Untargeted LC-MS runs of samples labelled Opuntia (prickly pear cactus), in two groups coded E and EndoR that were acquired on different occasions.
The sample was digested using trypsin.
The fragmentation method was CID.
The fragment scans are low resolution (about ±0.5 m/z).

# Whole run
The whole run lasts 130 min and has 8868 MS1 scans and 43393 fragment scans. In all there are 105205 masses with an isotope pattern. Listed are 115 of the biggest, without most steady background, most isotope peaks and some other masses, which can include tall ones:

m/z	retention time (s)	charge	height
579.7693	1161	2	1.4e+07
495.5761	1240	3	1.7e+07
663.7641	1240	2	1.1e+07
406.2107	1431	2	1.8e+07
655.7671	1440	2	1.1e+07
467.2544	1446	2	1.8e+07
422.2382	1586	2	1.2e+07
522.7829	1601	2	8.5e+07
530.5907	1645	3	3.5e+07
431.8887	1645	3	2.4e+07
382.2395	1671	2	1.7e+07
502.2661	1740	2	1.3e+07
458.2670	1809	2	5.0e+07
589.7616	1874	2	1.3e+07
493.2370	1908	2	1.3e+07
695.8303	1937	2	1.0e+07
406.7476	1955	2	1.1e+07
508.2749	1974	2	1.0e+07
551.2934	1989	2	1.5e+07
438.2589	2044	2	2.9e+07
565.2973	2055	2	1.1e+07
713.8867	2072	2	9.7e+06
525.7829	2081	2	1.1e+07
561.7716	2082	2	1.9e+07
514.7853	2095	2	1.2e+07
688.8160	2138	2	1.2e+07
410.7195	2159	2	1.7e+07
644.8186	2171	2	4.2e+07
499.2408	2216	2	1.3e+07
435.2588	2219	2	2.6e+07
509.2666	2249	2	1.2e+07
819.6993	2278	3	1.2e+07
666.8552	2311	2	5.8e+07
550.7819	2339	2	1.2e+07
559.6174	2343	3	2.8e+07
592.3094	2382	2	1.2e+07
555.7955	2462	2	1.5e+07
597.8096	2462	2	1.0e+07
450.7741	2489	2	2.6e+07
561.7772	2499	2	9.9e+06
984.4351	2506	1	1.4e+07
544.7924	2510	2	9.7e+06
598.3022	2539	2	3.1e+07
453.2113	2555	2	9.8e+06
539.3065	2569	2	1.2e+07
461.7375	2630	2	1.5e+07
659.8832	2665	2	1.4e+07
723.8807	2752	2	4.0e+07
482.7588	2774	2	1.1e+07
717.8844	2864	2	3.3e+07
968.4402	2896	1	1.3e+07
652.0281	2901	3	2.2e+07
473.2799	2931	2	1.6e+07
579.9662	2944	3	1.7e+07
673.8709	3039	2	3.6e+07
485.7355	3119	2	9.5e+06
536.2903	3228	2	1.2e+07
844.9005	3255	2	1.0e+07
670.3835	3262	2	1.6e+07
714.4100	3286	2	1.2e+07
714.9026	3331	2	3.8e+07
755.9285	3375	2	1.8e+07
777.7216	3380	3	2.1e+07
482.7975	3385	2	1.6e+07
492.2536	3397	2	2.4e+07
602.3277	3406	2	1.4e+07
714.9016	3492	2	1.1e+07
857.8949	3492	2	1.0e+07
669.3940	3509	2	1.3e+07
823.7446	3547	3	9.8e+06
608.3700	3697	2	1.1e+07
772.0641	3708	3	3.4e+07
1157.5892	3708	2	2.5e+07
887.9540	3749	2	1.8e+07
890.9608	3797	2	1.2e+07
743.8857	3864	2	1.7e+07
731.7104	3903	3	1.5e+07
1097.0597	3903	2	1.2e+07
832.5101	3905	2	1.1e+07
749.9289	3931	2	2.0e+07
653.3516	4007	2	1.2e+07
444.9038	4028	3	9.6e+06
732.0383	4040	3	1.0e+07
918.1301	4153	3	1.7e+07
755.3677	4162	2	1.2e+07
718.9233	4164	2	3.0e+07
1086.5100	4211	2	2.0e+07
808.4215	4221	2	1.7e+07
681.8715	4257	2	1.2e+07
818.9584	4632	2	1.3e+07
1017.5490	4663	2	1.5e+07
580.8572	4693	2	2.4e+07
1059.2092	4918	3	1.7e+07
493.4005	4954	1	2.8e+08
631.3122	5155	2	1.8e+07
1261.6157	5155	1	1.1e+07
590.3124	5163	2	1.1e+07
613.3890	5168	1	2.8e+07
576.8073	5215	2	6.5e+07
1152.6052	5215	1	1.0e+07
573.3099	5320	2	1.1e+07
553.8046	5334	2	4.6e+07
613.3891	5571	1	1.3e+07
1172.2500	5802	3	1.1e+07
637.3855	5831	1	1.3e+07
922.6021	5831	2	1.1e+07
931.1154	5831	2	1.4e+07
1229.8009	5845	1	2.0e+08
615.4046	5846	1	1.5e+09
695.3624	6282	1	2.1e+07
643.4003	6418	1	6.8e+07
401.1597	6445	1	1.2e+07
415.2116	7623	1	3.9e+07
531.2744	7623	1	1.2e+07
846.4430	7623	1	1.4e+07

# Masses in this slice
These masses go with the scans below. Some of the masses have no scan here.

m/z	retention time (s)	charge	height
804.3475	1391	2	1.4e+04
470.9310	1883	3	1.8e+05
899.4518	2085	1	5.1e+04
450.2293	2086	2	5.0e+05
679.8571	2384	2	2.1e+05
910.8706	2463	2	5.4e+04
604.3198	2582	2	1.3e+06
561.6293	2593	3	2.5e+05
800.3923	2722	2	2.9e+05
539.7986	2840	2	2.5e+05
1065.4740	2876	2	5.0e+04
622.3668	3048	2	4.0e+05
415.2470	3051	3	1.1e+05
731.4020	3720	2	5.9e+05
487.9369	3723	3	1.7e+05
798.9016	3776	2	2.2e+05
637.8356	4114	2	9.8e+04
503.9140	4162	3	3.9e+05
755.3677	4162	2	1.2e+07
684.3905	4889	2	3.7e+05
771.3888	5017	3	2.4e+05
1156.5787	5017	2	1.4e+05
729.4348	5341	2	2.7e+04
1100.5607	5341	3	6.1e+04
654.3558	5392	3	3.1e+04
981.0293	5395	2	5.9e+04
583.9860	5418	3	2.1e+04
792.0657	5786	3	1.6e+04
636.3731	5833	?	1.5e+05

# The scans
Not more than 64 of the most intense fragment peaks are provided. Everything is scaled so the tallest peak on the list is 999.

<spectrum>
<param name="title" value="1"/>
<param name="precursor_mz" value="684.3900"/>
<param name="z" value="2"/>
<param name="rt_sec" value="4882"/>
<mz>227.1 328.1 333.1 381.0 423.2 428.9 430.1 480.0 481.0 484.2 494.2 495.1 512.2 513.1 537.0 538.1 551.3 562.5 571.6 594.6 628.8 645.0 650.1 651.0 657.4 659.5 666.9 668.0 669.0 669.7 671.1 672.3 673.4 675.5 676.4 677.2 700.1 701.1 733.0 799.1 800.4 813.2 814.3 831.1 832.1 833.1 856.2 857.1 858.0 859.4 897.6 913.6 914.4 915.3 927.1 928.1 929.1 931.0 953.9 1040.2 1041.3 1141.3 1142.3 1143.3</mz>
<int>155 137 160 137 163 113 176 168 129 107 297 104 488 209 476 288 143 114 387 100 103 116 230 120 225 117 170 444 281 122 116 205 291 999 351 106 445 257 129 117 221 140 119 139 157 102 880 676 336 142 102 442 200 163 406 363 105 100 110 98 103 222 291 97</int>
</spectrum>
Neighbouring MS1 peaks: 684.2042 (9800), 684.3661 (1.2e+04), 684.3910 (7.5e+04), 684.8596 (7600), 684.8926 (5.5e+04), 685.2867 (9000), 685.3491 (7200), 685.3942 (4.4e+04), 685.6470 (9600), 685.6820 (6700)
Annotation:
- precursor-H2O++, 675.5
- y7, 856.2
- b5, 512.2
- y4, 537.0
- y5, 700.1
- b7, 668.0
- y8, 927.1
- y10++, 571.6
- b5-H2O, 494.2
- y5 isotope, 701.1
- y10, 1141.3
- b5 isotope, 513.1
- y3, 480.0
- b4-H2O, 423.2
- y2, 333.1
- b2, 227.1
- b8-H2O, 813.2
- b8, 831.1
- b3, 328.1
- y6, 799.1
- a5, 484.2
- b5-H2O isotope, 495.1
- y9, 1040.2
Rank 1: LLTLAGVYGFWK [confident, 99%]

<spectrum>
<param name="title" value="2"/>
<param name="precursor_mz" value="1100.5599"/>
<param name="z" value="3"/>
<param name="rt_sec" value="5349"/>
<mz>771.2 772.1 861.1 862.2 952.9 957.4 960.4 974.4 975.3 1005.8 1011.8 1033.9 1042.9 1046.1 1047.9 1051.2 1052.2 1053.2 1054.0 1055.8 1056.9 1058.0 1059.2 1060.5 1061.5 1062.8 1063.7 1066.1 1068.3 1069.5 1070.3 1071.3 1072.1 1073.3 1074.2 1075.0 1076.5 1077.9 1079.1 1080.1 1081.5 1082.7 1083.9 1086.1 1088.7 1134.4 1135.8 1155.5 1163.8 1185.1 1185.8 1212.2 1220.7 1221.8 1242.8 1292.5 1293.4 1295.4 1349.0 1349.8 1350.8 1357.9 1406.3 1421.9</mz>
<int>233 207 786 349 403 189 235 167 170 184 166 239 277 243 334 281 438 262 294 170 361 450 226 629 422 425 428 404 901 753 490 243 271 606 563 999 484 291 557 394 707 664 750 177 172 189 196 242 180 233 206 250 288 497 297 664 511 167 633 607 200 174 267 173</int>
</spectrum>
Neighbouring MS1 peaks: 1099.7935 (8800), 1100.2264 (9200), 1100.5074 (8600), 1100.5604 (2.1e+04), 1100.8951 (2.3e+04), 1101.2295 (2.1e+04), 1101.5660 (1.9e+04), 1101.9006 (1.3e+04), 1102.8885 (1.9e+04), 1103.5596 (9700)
Annotation:
- y25++, 1292.5
- b27++ or y26++, 1349.0
- y19++, 952.9
- y23++, 1185.1
- y29+++, 1005.8
Rank 1: AGGVGM(+15.99)ILTNTEAYGEELVADAHLVPAASLGQK via the M+1 peak [possible, 50%] or AGGVGM(+15.99)ILTN(+0.98)TEAYGEELVADAHLVPAASLGQK [unlikely, 10%] or something unlisted [possible, 40%]
Either deamidation, or the instrument picked a heavier isotope.

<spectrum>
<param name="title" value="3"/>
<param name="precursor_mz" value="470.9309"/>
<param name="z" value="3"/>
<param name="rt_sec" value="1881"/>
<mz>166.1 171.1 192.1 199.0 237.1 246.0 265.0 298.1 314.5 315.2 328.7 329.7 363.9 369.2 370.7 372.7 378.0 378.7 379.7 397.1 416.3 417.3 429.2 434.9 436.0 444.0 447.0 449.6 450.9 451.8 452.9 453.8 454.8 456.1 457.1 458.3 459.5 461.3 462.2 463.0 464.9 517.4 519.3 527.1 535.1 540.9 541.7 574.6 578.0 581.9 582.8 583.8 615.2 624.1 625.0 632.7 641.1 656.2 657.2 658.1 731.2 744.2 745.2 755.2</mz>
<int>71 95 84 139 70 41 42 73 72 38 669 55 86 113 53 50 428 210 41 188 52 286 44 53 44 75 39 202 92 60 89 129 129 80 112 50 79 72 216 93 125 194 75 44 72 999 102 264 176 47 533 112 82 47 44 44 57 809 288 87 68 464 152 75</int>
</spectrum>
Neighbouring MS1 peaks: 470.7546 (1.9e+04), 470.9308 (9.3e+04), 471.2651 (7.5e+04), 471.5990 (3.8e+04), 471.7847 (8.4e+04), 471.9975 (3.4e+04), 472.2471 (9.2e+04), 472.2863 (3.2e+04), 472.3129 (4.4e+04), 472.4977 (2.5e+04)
Annotation:
- b6 or y12++, 656.2
- b6++ or y6++, 328.7
- y11++, 582.8
- b7++ or y7++, 378.0
- precursor-H2O+++, 464.9
- b7-H2O++ or y7-H2O++, 369.2
- b5, 519.3
- y8++, 447.0
Rank 1: VM(+15.99)SNAHVPVTIVK [likely, 75%] or something unlisted [unlikely, 25%]

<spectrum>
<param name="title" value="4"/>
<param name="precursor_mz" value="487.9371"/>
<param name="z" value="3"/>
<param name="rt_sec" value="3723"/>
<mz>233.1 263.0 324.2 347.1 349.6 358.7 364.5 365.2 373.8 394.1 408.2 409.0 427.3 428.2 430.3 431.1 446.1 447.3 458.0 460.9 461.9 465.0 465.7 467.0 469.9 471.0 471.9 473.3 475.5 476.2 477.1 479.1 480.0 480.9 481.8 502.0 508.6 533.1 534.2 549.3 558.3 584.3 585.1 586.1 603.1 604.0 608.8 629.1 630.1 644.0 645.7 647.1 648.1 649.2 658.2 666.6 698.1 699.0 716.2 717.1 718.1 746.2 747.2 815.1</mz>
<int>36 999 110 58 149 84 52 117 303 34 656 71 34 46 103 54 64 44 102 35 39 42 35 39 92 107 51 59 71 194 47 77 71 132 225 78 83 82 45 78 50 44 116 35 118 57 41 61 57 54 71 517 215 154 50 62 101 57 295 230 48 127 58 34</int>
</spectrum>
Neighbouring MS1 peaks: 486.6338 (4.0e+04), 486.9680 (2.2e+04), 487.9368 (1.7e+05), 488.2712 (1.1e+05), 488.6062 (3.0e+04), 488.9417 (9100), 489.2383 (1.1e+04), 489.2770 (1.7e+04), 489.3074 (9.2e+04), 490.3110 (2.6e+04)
Annotation:
- b8++, 408.2
- y6, 647.1
- y7++, 373.8
- b7, 716.2
- precursor-H2O+++, 481.8
- y6 isotope, 648.1
- b7-H2O++, 349.6
- y9++, 480.9
- y7, 746.2
- b6, 603.1
- b6-H2O, 585.1
- y6++, 324.2
- y8++, 430.3
- b7-H2O, 698.1
- b7++, 358.7
- b10++, 508.6
- y5, 533.1
- b5, 502.0
- y4, 446.1
- y7 isotope, 747.2
- b6 isotope, 604.0
- b7-H2O isotope, 699.0
- b6-H2O isotope, 586.1
- b8, 815.1
Rank 1: GPEFATIVNSVTVK [confident, 99%]

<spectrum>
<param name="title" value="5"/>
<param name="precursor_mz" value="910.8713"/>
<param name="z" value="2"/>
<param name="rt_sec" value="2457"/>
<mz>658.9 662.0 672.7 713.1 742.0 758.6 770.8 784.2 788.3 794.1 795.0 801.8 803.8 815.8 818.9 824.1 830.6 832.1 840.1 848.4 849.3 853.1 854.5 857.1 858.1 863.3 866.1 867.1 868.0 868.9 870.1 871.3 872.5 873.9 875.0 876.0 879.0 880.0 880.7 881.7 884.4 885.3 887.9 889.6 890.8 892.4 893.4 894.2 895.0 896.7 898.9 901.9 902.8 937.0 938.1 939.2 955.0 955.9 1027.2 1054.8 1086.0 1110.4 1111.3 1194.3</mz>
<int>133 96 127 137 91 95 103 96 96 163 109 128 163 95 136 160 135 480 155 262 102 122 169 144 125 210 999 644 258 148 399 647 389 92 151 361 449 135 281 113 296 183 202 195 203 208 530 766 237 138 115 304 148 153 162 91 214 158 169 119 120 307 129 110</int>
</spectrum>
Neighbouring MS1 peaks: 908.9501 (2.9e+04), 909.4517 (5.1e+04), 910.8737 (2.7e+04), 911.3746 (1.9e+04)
Annotation: -
Rank 1: not identified

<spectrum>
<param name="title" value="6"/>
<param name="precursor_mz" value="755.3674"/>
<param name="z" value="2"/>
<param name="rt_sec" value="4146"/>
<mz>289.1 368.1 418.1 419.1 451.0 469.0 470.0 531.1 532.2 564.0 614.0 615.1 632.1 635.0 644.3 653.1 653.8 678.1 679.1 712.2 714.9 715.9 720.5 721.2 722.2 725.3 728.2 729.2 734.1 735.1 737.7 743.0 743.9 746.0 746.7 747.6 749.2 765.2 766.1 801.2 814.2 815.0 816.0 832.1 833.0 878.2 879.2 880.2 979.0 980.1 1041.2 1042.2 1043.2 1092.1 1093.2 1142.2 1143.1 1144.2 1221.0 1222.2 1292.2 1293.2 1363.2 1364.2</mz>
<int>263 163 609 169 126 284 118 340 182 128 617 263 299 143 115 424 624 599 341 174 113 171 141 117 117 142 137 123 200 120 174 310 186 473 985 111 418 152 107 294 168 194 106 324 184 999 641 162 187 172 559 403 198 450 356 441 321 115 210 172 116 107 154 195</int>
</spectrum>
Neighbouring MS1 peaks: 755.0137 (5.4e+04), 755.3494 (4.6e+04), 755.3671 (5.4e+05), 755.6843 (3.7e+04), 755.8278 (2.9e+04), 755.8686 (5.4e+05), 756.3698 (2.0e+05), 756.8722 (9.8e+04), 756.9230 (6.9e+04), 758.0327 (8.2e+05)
Annotation:
- y8, 878.2
- y8 isotope, 879.2
- b5-H2O, 614.0
- y4, 418.1
- y6, 678.1
- y9, 1041.2
- precursor-H2O++, 746.0
- b9, 1092.1
- y10, 1142.2
- y11++, 653.1
- y7, 749.2
- y9 isotope, 1042.2
- b9 isotope, 1093.2
- y6 isotope, 679.1
- y5, 531.1
- b7, 832.1
- y10 isotope, 1143.1
- b6-H2O, 743.0
- b5, 632.1
- b4, 469.0
- b5-H2O isotope, 615.1
- y3, 289.1
- b8, 979.0
- b6-H2O isotope, 743.9
- b7 isotope, 833.0
- y4 isotope, 419.1
- b7-H2O, 814.2
- b3, 368.1
- b4-H2O, 451.0
- b4 isotope, 470.0
- b11, 1292.2
- b11 isotope, 1293.2
Rank 1: GFYTYEAFIEAAK [confident, 99%]

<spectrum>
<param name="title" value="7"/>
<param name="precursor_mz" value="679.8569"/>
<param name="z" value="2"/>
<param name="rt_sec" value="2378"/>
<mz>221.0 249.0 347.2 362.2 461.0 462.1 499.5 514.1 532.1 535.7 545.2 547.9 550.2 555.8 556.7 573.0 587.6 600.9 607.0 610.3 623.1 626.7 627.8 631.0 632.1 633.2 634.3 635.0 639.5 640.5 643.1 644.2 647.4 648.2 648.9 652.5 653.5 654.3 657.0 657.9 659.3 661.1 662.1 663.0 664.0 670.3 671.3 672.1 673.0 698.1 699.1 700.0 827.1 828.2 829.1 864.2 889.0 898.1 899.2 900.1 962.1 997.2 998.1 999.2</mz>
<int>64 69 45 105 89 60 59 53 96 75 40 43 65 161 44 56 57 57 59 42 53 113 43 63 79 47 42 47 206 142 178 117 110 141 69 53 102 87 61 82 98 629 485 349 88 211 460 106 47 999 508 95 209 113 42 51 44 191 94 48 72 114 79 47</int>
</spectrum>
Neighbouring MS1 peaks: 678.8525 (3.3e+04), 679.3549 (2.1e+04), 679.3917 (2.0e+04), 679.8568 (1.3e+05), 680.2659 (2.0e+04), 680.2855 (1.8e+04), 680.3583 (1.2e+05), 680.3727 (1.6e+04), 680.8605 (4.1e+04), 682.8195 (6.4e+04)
Annotation:
- y7, 698.1
- b6, 661.1
- y7 isotope, 699.1
- y8, 827.1
- y9, 898.1
- b6-H2O, 643.1
- y11++, 555.8
- y10, 997.2
- y8 isotope, 828.2
- b3, 362.2
- b5, 532.1
- y9 isotope, 899.2
- b4, 461.0
- y10 isotope, 998.1
- b2, 249.0
- a2, 221.0
- b5-H2O, 514.1
Rank 1: TFIVAEPGPQGSR [confident, 99%]

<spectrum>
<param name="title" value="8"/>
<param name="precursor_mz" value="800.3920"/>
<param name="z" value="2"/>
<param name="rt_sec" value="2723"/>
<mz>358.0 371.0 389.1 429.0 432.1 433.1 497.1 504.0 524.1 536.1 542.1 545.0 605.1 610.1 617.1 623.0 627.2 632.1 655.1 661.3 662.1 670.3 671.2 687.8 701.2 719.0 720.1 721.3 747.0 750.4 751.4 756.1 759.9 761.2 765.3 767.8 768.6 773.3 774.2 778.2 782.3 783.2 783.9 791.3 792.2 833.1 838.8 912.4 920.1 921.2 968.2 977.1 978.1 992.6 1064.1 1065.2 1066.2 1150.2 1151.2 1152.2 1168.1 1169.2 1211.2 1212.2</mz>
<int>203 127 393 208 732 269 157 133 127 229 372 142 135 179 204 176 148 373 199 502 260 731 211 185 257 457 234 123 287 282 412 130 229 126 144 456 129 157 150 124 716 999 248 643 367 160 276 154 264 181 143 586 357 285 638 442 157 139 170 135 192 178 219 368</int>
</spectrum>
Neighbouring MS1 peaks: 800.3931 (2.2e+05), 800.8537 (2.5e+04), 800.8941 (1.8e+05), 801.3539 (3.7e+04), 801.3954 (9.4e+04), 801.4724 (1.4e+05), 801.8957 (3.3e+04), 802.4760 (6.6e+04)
Annotation:
- y3, 432.1
- y12++, 670.3
- precursor-H2O++, 791.3
- y10, 1064.1
- y9, 977.1
- y6, 719.0
- y10 isotope, 1065.2
- b3, 389.1
- y5, 632.1
- y9 isotope, 978.1
- y3 isotope, 433.1
- y8, 920.1
- y6-H2O, 701.2
- y6 isotope, 720.1
- b4, 536.1
- y11, 1211.2
- y8 isotope, 921.2
- b5, 623.0
- y7, 833.1
- b9, 968.2
- y4, 545.0
- b11-H2O, 1150.2
- b5-H2O, 605.1
- b3-H2O, 371.0
Rank 1: IFQFSGSNSSIQER [confident, 99%]

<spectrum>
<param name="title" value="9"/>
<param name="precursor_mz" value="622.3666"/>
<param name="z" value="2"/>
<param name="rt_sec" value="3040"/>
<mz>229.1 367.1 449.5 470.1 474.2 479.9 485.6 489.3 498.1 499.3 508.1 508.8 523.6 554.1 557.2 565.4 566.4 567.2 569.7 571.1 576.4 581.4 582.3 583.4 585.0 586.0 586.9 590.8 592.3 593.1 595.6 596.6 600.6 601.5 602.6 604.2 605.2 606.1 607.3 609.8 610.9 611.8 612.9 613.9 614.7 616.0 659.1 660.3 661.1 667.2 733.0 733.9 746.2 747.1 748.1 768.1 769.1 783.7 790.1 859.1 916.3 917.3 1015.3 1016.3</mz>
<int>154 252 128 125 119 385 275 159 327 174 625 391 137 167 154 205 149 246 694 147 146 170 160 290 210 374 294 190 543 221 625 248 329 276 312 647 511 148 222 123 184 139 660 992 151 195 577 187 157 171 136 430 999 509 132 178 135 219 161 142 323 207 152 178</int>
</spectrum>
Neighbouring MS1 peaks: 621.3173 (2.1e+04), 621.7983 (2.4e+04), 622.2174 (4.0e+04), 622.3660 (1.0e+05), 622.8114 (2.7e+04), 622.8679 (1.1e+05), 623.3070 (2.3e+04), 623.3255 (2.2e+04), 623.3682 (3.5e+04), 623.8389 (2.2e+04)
Annotation:
- y7, 746.2
- precursor-H2O++, 612.9
- y10++, 508.1
- y6, 659.1
- y7 isotope, 747.1
- b5, 498.1
- y9, 916.3
- b4-H2O, 367.1
- y9 isotope, 917.3
- y6 isotope, 660.3
- b2, 229.1
- y10, 1015.3
- a5, 470.1
- y4, 474.2
Rank 1: EVVGLSGQTLLK [confident, 99%]

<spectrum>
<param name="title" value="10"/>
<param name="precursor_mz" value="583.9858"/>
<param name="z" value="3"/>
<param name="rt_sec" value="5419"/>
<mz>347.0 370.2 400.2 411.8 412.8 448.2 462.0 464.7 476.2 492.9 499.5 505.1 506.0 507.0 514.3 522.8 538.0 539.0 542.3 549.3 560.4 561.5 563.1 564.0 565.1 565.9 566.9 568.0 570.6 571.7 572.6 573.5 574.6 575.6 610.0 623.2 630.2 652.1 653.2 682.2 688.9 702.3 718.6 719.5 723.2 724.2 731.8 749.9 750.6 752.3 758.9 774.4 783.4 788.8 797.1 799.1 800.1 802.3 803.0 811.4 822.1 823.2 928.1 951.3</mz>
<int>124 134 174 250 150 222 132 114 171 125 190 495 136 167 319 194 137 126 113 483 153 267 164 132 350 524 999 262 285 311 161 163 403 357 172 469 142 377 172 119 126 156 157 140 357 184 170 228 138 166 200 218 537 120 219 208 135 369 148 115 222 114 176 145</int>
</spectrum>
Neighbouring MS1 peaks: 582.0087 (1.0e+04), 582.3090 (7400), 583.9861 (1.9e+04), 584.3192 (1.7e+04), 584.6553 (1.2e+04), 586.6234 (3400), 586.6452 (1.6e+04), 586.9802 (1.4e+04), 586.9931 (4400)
Annotation:
- y14++, 783.4
- y5, 505.1
- b11++, 623.2
- y6, 652.1
- b15++, 802.3
- b7, 723.2
- y9++, 514.3
- y10++, 570.6
- b8++, 411.8
- b8, 822.1
- y4, 448.2
- y7, 799.1
- b14++, 758.9
- b7 isotope, 724.2
- b6, 610.0
- y6 isotope, 653.2
- b9++, 476.2
- y13++, 718.6
- b13++, 702.3
- b9, 951.3
- y5 isotope, 506.0
- y7 isotope, 800.1
- y3, 347.0
- y8++, 464.7
- b8 isotope, 823.2
Rank 1: AIEPQALVEFFGTLSK [confident, 99%]

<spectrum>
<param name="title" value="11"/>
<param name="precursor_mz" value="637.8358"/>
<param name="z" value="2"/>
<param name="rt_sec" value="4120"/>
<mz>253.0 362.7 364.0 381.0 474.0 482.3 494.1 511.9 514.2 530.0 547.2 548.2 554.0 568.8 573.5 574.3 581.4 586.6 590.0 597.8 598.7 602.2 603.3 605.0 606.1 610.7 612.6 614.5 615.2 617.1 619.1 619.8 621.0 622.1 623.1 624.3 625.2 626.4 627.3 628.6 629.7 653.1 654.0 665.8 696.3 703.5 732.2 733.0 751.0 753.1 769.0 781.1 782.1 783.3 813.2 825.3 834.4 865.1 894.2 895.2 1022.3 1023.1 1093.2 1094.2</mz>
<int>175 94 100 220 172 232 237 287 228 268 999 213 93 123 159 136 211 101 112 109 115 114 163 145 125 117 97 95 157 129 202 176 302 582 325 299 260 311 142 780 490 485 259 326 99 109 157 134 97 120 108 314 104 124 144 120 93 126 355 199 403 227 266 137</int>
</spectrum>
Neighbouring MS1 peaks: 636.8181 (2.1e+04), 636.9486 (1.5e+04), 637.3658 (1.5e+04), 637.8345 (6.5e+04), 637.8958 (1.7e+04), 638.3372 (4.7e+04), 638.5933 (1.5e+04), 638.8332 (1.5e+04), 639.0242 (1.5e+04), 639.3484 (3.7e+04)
Annotation:
- precursor-H2O++, 628.6
- y5, 622.1
- b6, 653.1
- b9, 1022.3
- b8, 894.2
- b7, 781.1
- b6 isotope, 654.0
- y4, 494.1
- b9 isotope, 1023.1
- y3, 381.0
- b8 isotope, 895.2
- y2, 253.0
- y5-NH3, 605.0
- b7 isotope, 782.1
- y3-NH3, 364.0
- b5, 554.0
- y7, 834.4
Rank 1: IPDDLVQIQAY [confident, 99%]

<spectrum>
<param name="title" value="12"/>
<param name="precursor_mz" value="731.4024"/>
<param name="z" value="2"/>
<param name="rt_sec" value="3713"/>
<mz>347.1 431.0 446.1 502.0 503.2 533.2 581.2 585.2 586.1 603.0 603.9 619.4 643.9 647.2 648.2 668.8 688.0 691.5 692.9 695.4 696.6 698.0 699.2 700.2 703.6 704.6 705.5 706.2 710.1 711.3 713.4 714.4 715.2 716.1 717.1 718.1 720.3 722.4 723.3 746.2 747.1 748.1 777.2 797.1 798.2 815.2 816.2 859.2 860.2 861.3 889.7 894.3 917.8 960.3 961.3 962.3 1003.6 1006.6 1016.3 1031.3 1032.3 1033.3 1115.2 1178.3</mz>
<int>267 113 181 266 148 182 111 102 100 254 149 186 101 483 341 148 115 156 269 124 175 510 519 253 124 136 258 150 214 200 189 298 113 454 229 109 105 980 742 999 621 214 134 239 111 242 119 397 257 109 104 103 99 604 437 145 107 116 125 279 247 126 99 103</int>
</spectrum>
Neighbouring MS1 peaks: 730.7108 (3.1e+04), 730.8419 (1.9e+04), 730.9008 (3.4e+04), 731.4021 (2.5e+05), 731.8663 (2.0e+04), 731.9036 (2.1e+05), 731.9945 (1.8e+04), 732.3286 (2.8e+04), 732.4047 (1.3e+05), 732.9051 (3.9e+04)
The same neutral mass as scan 4, in a different charge state and at about the same time. The peaks in common include that scan's b5, b6, b7, b8, y4, y5, y6 and y7.
Annotation:
- y7, 746.2
- precursor-H2O++, 722.4
- y7 isotope, 747.1
- y9, 960.3
- b7-H2O, 698.0
- y6, 647.2
- b7, 716.1
- y9 isotope, 961.3
- y8, 859.2
- y10, 1031.3
- y3, 347.1
- b5, 502.0
- y8 isotope, 860.2
- b6, 603.0
- b8, 815.2
- b7 isotope, 717.1
- y5, 533.2
- y4, 446.1
- b10, 1016.3
- b8 isotope, 816.2
- b4, 431.0
- y11, 1178.3
- b11, 1115.2
Rank 1: GPEFATIVNSVTVK [confident, 99%]

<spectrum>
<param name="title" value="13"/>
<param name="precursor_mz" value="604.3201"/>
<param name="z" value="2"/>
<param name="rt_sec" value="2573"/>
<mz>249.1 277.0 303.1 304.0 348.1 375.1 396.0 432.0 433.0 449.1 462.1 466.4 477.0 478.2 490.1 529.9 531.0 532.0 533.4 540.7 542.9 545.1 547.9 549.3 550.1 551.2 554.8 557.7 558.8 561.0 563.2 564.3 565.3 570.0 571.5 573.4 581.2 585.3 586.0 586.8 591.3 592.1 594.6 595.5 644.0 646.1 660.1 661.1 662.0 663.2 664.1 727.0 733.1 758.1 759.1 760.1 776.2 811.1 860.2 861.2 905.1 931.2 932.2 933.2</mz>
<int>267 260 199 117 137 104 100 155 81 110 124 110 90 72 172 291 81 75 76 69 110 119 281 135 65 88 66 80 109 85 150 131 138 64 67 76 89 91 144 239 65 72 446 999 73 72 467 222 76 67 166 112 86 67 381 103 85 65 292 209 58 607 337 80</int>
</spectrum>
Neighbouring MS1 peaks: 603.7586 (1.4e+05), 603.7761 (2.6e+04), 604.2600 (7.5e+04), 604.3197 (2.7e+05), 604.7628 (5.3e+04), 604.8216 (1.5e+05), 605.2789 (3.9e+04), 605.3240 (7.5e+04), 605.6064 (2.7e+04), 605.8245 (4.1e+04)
Annotation:
- precursor-H2O++, 595.5
- y9, 931.2
- y6, 660.1
- y7, 759.1
- y9 isotope, 932.2
- y8, 860.2
- y10++ or b5, 547.9
- b2, 277.0
- y6 isotope, 661.1
- y8 isotope, 861.2
- y3, 303.1
- y4, 432.0
- b3, 348.1
- y5, 545.1
- b4, 449.1
- y7 isotope, 760.1
- b7, 776.2
- b7-H2O, 758.1
- b8, 905.1
Rank 1: LYATVDIEGAR [confident, 99%]

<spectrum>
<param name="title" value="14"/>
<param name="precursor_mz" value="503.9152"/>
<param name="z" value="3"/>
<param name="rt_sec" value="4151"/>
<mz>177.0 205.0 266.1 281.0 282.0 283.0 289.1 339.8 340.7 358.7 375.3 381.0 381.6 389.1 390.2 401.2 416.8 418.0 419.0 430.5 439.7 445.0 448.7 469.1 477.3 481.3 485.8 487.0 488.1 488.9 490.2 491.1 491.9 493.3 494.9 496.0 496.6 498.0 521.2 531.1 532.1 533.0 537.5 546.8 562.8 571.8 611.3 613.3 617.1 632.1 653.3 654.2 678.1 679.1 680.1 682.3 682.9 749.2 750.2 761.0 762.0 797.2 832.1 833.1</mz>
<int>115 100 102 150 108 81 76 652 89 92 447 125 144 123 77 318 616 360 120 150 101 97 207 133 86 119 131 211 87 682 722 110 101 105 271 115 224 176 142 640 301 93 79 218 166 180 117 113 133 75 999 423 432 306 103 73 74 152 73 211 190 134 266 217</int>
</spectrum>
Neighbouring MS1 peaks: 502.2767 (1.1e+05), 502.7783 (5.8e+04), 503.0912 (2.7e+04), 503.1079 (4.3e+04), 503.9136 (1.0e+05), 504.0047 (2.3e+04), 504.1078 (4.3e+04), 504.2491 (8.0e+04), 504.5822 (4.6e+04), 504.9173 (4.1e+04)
The same neutral mass as scan 6, in a different charge state and at about the same time. Recurring here: scan 6's b5, b7, y3, y4, y5, y6, y7 and y11++.
Annotation:
- y11++, 653.3
- b8++, 490.2
- y6++, 339.8
- y5, 531.1
- b7++, 416.8
- y7++, 375.3
- y6, 678.1
- y4, 418.0
- y5 isotope, 532.1
- b7, 832.1
- b9++, 546.8
- b6, 761.0
- y10++, 571.8
- precursor-H2O+++, 498.0
- y7, 749.2
- y9++, 521.2
- b4, 469.1
- b6++, 381.0
- y4 isotope, 419.0
- b10++, 611.3
- y5++, 266.1
- y8++, 439.7
- b9-H2O++, 537.5
- y3, 289.1
- b5, 632.1
- y7 isotope, 750.2
- b12++, 682.3
Rank 1: GFYTYEAFIEAAK [confident, 99%]

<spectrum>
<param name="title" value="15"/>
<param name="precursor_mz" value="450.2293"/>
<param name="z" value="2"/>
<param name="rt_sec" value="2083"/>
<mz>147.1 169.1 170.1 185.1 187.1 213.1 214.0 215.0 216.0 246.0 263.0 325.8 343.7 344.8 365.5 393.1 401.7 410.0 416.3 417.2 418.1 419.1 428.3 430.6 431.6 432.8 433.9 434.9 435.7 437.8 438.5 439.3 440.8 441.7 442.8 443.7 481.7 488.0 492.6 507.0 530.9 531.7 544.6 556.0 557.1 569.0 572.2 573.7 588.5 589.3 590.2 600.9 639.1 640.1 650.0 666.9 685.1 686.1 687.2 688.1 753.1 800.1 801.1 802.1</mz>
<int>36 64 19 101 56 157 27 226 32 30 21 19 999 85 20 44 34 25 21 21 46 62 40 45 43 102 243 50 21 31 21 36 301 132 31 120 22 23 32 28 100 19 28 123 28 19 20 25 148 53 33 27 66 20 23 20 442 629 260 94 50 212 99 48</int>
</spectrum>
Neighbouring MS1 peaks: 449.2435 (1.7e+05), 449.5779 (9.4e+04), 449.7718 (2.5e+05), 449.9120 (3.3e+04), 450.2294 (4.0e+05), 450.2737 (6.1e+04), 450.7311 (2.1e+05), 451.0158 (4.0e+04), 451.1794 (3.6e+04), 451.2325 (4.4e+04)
Annotation:
- b3, 343.7
- y5, 685.1
- precursor-H2O++, 440.8
- b2, 215.0
- y6, 800.1
- y4, 556.0
- y6 isotope, 801.1
- b6, 753.1
- y3, 393.1
- y2, 246.0
- y4 isotope, 557.1
- b4, 507.0
Rank 1: VDEYFVK [confident, 99%]

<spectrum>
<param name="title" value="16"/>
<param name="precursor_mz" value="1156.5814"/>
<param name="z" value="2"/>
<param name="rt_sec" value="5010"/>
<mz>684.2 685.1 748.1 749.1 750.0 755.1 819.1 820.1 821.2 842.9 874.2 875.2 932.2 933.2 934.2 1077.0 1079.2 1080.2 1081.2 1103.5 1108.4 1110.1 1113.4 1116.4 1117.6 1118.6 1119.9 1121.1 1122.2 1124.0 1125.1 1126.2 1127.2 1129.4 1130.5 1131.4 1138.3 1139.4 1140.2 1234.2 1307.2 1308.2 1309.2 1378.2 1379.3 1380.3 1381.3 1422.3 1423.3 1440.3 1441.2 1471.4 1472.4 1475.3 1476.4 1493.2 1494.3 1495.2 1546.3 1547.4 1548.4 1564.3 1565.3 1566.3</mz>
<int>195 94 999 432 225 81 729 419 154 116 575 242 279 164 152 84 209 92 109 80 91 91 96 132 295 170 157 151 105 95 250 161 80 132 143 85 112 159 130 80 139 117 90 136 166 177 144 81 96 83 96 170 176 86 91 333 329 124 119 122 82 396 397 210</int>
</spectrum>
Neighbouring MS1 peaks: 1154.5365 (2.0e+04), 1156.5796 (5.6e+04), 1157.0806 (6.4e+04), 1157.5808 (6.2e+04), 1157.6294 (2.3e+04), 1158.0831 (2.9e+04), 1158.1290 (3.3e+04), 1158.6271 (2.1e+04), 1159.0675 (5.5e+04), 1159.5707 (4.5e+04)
Annotation:
- y7, 748.1
- y8, 819.1
- y7 isotope, 749.1
- y8 isotope, 820.1
- b15 isotope, 1565.3
- b15, 1564.3
- y9, 932.2
- y10, 1079.2
- b13, 1380.3
- y9 isotope, 933.2
- b13 isotope, 1381.3
- y12, 1307.2
- y13, 1378.2
- y12 isotope, 1308.2
- y10 isotope, 1080.2
Rank 1: YATGDEIALADLFLAPQM(+15.99)GATK [probable, 90%]

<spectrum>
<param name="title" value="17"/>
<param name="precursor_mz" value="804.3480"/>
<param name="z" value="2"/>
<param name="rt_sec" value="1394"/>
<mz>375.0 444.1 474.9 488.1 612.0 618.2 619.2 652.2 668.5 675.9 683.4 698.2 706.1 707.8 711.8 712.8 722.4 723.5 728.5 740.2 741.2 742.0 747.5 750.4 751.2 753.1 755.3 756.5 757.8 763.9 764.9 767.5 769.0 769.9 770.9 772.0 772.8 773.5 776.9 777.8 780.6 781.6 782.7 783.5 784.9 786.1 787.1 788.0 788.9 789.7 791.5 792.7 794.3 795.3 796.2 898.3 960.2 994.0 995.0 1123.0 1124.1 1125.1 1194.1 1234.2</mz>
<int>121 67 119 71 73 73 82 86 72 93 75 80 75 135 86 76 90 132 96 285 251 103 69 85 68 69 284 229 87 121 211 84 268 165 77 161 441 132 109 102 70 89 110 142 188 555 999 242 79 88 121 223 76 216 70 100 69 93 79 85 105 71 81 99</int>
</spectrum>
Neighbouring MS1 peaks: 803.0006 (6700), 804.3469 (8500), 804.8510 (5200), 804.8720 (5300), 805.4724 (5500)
Annotation:
- precursor-H2O++, 795.3
- y3, 375.0
- y4, 488.1
Rank 1: EAAAAAEDDM(+15.99)EINNK [probable, 90%]

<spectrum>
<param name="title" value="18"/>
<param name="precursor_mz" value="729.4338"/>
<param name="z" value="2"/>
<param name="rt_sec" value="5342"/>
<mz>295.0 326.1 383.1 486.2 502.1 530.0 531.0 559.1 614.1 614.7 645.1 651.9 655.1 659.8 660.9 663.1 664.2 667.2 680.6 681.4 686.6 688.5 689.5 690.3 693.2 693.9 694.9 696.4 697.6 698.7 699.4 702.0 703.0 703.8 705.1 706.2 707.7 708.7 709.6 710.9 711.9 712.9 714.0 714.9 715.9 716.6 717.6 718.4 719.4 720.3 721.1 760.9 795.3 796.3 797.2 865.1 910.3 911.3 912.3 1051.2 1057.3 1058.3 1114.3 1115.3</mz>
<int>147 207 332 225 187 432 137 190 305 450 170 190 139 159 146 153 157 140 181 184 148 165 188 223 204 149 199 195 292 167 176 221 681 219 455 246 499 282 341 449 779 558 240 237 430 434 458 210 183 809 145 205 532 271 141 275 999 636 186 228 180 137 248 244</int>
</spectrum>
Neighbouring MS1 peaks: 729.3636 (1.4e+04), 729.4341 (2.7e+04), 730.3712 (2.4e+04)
Annotation:
- y8, 910.3
- precursor-H2O++, 720.3
- y8 isotope, 911.3
- y7, 795.3
- y11++, 614.7
- b5-H2O, 530.0
- b4-H2O, 383.1
- y7 isotope, 796.3
- y10, 1114.3
- y4, 486.2
- b3-H2O, 326.1
- y9 or a10, 1057.3
- b6-H2O, 645.1
- b6, 663.1
- b5-H2O isotope, 531.0
Rank 1: ETLGFDPVILLLK [likely, 70%] or something unlisted [unlikely, 30%]

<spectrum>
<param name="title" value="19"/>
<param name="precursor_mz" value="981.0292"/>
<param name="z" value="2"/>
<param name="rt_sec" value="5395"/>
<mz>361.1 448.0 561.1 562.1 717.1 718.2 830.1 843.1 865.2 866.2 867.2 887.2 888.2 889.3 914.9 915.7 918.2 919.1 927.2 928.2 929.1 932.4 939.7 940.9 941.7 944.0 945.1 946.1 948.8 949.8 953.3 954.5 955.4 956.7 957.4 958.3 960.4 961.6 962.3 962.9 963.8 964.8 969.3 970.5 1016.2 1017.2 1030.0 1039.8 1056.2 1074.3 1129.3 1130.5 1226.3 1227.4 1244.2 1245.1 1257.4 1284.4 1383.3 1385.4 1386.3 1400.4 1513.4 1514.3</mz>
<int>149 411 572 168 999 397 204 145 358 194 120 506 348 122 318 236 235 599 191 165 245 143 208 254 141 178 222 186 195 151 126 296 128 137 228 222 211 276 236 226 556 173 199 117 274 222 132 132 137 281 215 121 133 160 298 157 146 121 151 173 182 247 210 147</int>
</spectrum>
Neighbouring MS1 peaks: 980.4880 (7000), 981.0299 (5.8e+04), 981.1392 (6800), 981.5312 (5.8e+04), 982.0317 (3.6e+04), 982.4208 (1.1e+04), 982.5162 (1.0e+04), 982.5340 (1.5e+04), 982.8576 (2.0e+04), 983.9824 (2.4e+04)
Annotation:
- y6, 717.1
- y4, 561.1
- y8, 887.2
- y3, 448.0
- y6 isotope, 718.2
- y8 isotope, 888.2
- b11, 1244.2
- b9, 1074.3
- y9, 1016.2
- b13, 1400.4
- y9 isotope, 1017.2
- b8, 945.1
- y10, 1129.3
- b14, 1513.4
- y7, 830.1
- b8-H2O, 927.2
- y12 isotope, 1386.3
- y12, 1385.4
- y4 isotope, 562.1
- b11-NH3, 1227.4
- b11 isotope, 1245.1
- y2, 361.1
- b14 isotope, 1514.3
- y11, 1257.4
- b9-H2O, 1056.2
- b11-H2O, 1226.3
- b12-NH3, 1284.4
Rank 1: EFVSLQQLEGLGVLSWR [confident, 99%]

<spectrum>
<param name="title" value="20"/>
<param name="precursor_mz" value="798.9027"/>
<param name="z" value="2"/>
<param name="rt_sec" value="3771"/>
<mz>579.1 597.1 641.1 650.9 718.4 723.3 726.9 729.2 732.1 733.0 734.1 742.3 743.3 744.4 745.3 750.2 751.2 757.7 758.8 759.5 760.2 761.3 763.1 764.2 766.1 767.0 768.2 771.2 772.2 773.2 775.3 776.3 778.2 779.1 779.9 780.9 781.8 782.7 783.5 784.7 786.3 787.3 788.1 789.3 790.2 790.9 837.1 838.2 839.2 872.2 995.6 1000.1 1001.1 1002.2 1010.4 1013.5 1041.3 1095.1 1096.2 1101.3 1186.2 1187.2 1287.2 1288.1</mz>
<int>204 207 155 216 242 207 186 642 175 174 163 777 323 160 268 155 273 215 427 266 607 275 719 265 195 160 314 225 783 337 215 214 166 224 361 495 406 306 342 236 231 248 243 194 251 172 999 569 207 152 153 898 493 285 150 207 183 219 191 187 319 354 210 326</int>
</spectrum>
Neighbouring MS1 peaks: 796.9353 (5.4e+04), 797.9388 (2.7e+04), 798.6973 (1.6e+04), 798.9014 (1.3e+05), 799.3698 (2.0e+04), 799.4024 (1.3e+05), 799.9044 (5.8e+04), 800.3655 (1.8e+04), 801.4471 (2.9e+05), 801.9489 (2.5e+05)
Annotation:
- y7, 837.1
- y8, 1000.1
- y12++, 742.3
- b6, 760.2
- y7 isotope, 838.2
- y8 isotope, 1001.1
- y9, 1186.2
- b6 isotope, 761.3
- y10, 1287.2
- b5, 597.1
- b5-H2O, 579.1
- b9, 1101.3
Rank 1: LPVTWYPEDYVSK [confident, 99%]

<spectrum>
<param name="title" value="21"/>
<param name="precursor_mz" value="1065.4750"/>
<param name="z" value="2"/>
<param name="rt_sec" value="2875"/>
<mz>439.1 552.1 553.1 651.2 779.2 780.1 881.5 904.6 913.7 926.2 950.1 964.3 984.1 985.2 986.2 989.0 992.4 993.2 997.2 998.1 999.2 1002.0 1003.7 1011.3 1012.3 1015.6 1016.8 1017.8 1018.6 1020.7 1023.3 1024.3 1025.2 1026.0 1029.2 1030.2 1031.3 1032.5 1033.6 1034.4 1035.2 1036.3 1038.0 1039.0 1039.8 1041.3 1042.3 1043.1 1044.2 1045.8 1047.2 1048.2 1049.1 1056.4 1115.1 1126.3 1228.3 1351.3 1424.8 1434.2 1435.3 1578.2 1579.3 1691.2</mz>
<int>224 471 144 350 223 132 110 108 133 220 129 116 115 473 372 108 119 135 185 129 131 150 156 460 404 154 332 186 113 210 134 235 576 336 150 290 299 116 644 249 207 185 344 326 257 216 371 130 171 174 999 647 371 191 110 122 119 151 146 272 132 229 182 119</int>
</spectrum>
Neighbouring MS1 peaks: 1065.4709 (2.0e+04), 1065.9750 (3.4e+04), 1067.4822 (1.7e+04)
Annotation:
- y4, 552.1
- y5, 651.2
- y3, 439.1
- y7, 779.2
- y8, 926.2
- precursor-H2O++, 1056.4
- y9, 997.2
- b12, 1351.3
- y4 isotope, 553.1
- y16++, 913.7
- y7 isotope, 780.1
- y9 isotope, 998.1
- y10, 1126.3
- y17++, 964.3
Rank 1: SDTYSTTM(+15.99)TEAM(+15.99)GAVLTYR [confident, 99%]

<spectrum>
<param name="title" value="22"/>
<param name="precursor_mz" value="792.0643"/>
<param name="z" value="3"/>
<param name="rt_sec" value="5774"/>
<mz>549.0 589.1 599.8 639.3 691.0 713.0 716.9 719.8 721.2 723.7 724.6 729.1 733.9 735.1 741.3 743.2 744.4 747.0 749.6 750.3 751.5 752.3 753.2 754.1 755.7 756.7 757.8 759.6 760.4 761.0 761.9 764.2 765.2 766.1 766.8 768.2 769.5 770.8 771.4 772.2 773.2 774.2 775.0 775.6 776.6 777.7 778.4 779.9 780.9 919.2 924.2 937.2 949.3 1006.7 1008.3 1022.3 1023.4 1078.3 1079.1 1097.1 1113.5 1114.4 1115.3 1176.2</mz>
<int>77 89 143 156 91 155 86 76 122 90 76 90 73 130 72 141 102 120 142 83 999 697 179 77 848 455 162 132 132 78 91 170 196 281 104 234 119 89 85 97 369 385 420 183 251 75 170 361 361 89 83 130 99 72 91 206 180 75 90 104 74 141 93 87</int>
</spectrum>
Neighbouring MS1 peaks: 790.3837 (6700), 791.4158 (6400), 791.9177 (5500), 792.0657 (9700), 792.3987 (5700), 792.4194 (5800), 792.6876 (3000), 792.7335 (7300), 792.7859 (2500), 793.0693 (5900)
Annotation:
- b11++, 639.3
- y10++, 599.8
- y19++ or b19++, 1114.4
- y6, 721.2
- b16++, 949.3
- b18++, 1079.1
- b10++, 589.1
- b13-H2O++, 761.0
- b8, 1006.7
Rank 1: FPVLYWLSGLTC(+57.02)TDENFIAK [probable, 90%]

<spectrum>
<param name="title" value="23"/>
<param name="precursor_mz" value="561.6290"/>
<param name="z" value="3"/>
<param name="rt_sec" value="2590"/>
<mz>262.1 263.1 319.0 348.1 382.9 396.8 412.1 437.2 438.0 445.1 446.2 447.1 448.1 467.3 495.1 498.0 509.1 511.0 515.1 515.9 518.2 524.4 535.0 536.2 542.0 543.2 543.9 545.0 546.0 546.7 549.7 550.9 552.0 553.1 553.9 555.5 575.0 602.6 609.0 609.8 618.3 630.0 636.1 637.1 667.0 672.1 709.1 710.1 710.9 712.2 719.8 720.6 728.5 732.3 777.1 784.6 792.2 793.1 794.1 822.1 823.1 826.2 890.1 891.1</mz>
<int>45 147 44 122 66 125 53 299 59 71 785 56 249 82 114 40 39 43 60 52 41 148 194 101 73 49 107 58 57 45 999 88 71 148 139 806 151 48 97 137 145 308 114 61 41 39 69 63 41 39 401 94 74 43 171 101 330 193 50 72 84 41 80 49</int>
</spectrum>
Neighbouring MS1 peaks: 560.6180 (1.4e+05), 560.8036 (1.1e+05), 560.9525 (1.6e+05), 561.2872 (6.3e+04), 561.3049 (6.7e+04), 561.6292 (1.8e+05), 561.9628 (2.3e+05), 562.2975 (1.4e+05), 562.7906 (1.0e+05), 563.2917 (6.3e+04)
Annotation:
- precursor-H2O+++, 555.5
- y9++, 446.2
- y14-H2O++, 719.8
- b7, 792.2
- y4, 448.1
- y5, 535.0
- b7 isotope, 793.1
- b11++, 575.0
- b10++, 524.4
- b12++ or y6-H2O, 618.3
- b7++, 396.8
- y6, 636.1
- b8++, 445.1
- y6 isotope, 637.1
- y2, 262.1
Rank 1: LLDSHLLPSATSGESR [probable, 90%]

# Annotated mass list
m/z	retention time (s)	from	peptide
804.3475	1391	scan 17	EAAAAAEDDM(+15.99)EINNK
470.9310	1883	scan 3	VM(+15.99)SNAHVPVTIVK (uncertain)
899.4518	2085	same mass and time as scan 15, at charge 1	VDEYFVK
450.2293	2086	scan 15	VDEYFVK
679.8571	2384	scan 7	TFIVAEPGPQGSR
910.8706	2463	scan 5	unknown
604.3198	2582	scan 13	LYATVDIEGAR
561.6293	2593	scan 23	LLDSHLLPSATSGESR
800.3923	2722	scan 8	IFQFSGSNSSIQER
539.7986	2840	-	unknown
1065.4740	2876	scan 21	SDTYSTTM(+15.99)TEAM(+15.99)GAVLTYR
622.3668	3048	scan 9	EVVGLSGQTLLK
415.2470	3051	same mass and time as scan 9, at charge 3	EVVGLSGQTLLK
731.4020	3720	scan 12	GPEFATIVNSVTVK
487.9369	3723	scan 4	GPEFATIVNSVTVK
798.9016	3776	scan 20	LPVTWYPEDYVSK
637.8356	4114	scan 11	IPDDLVQIQAY
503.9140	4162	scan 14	GFYTYEAFIEAAK
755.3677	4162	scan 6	GFYTYEAFIEAAK
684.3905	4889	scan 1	LLTLAGVYGFWK
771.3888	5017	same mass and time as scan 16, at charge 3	YATGDEIALADLFLAPQM(+15.99)GATK
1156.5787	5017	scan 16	YATGDEIALADLFLAPQM(+15.99)GATK
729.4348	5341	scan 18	ETLGFDPVILLLK (uncertain)
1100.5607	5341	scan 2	AGGVGM(+15.99)ILTNTEAYGEELVADAHLVPAASLGQK via the M+1 peak (uncertain)
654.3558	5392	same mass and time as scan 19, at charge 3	EFVSLQQLEGLGVLSWR
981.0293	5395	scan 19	EFVSLQQLEGLGVLSWR
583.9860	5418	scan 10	AIEPQALVEFFGTLSK
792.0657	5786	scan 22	FPVLYWLSGLTC(+57.02)TDENFIAK
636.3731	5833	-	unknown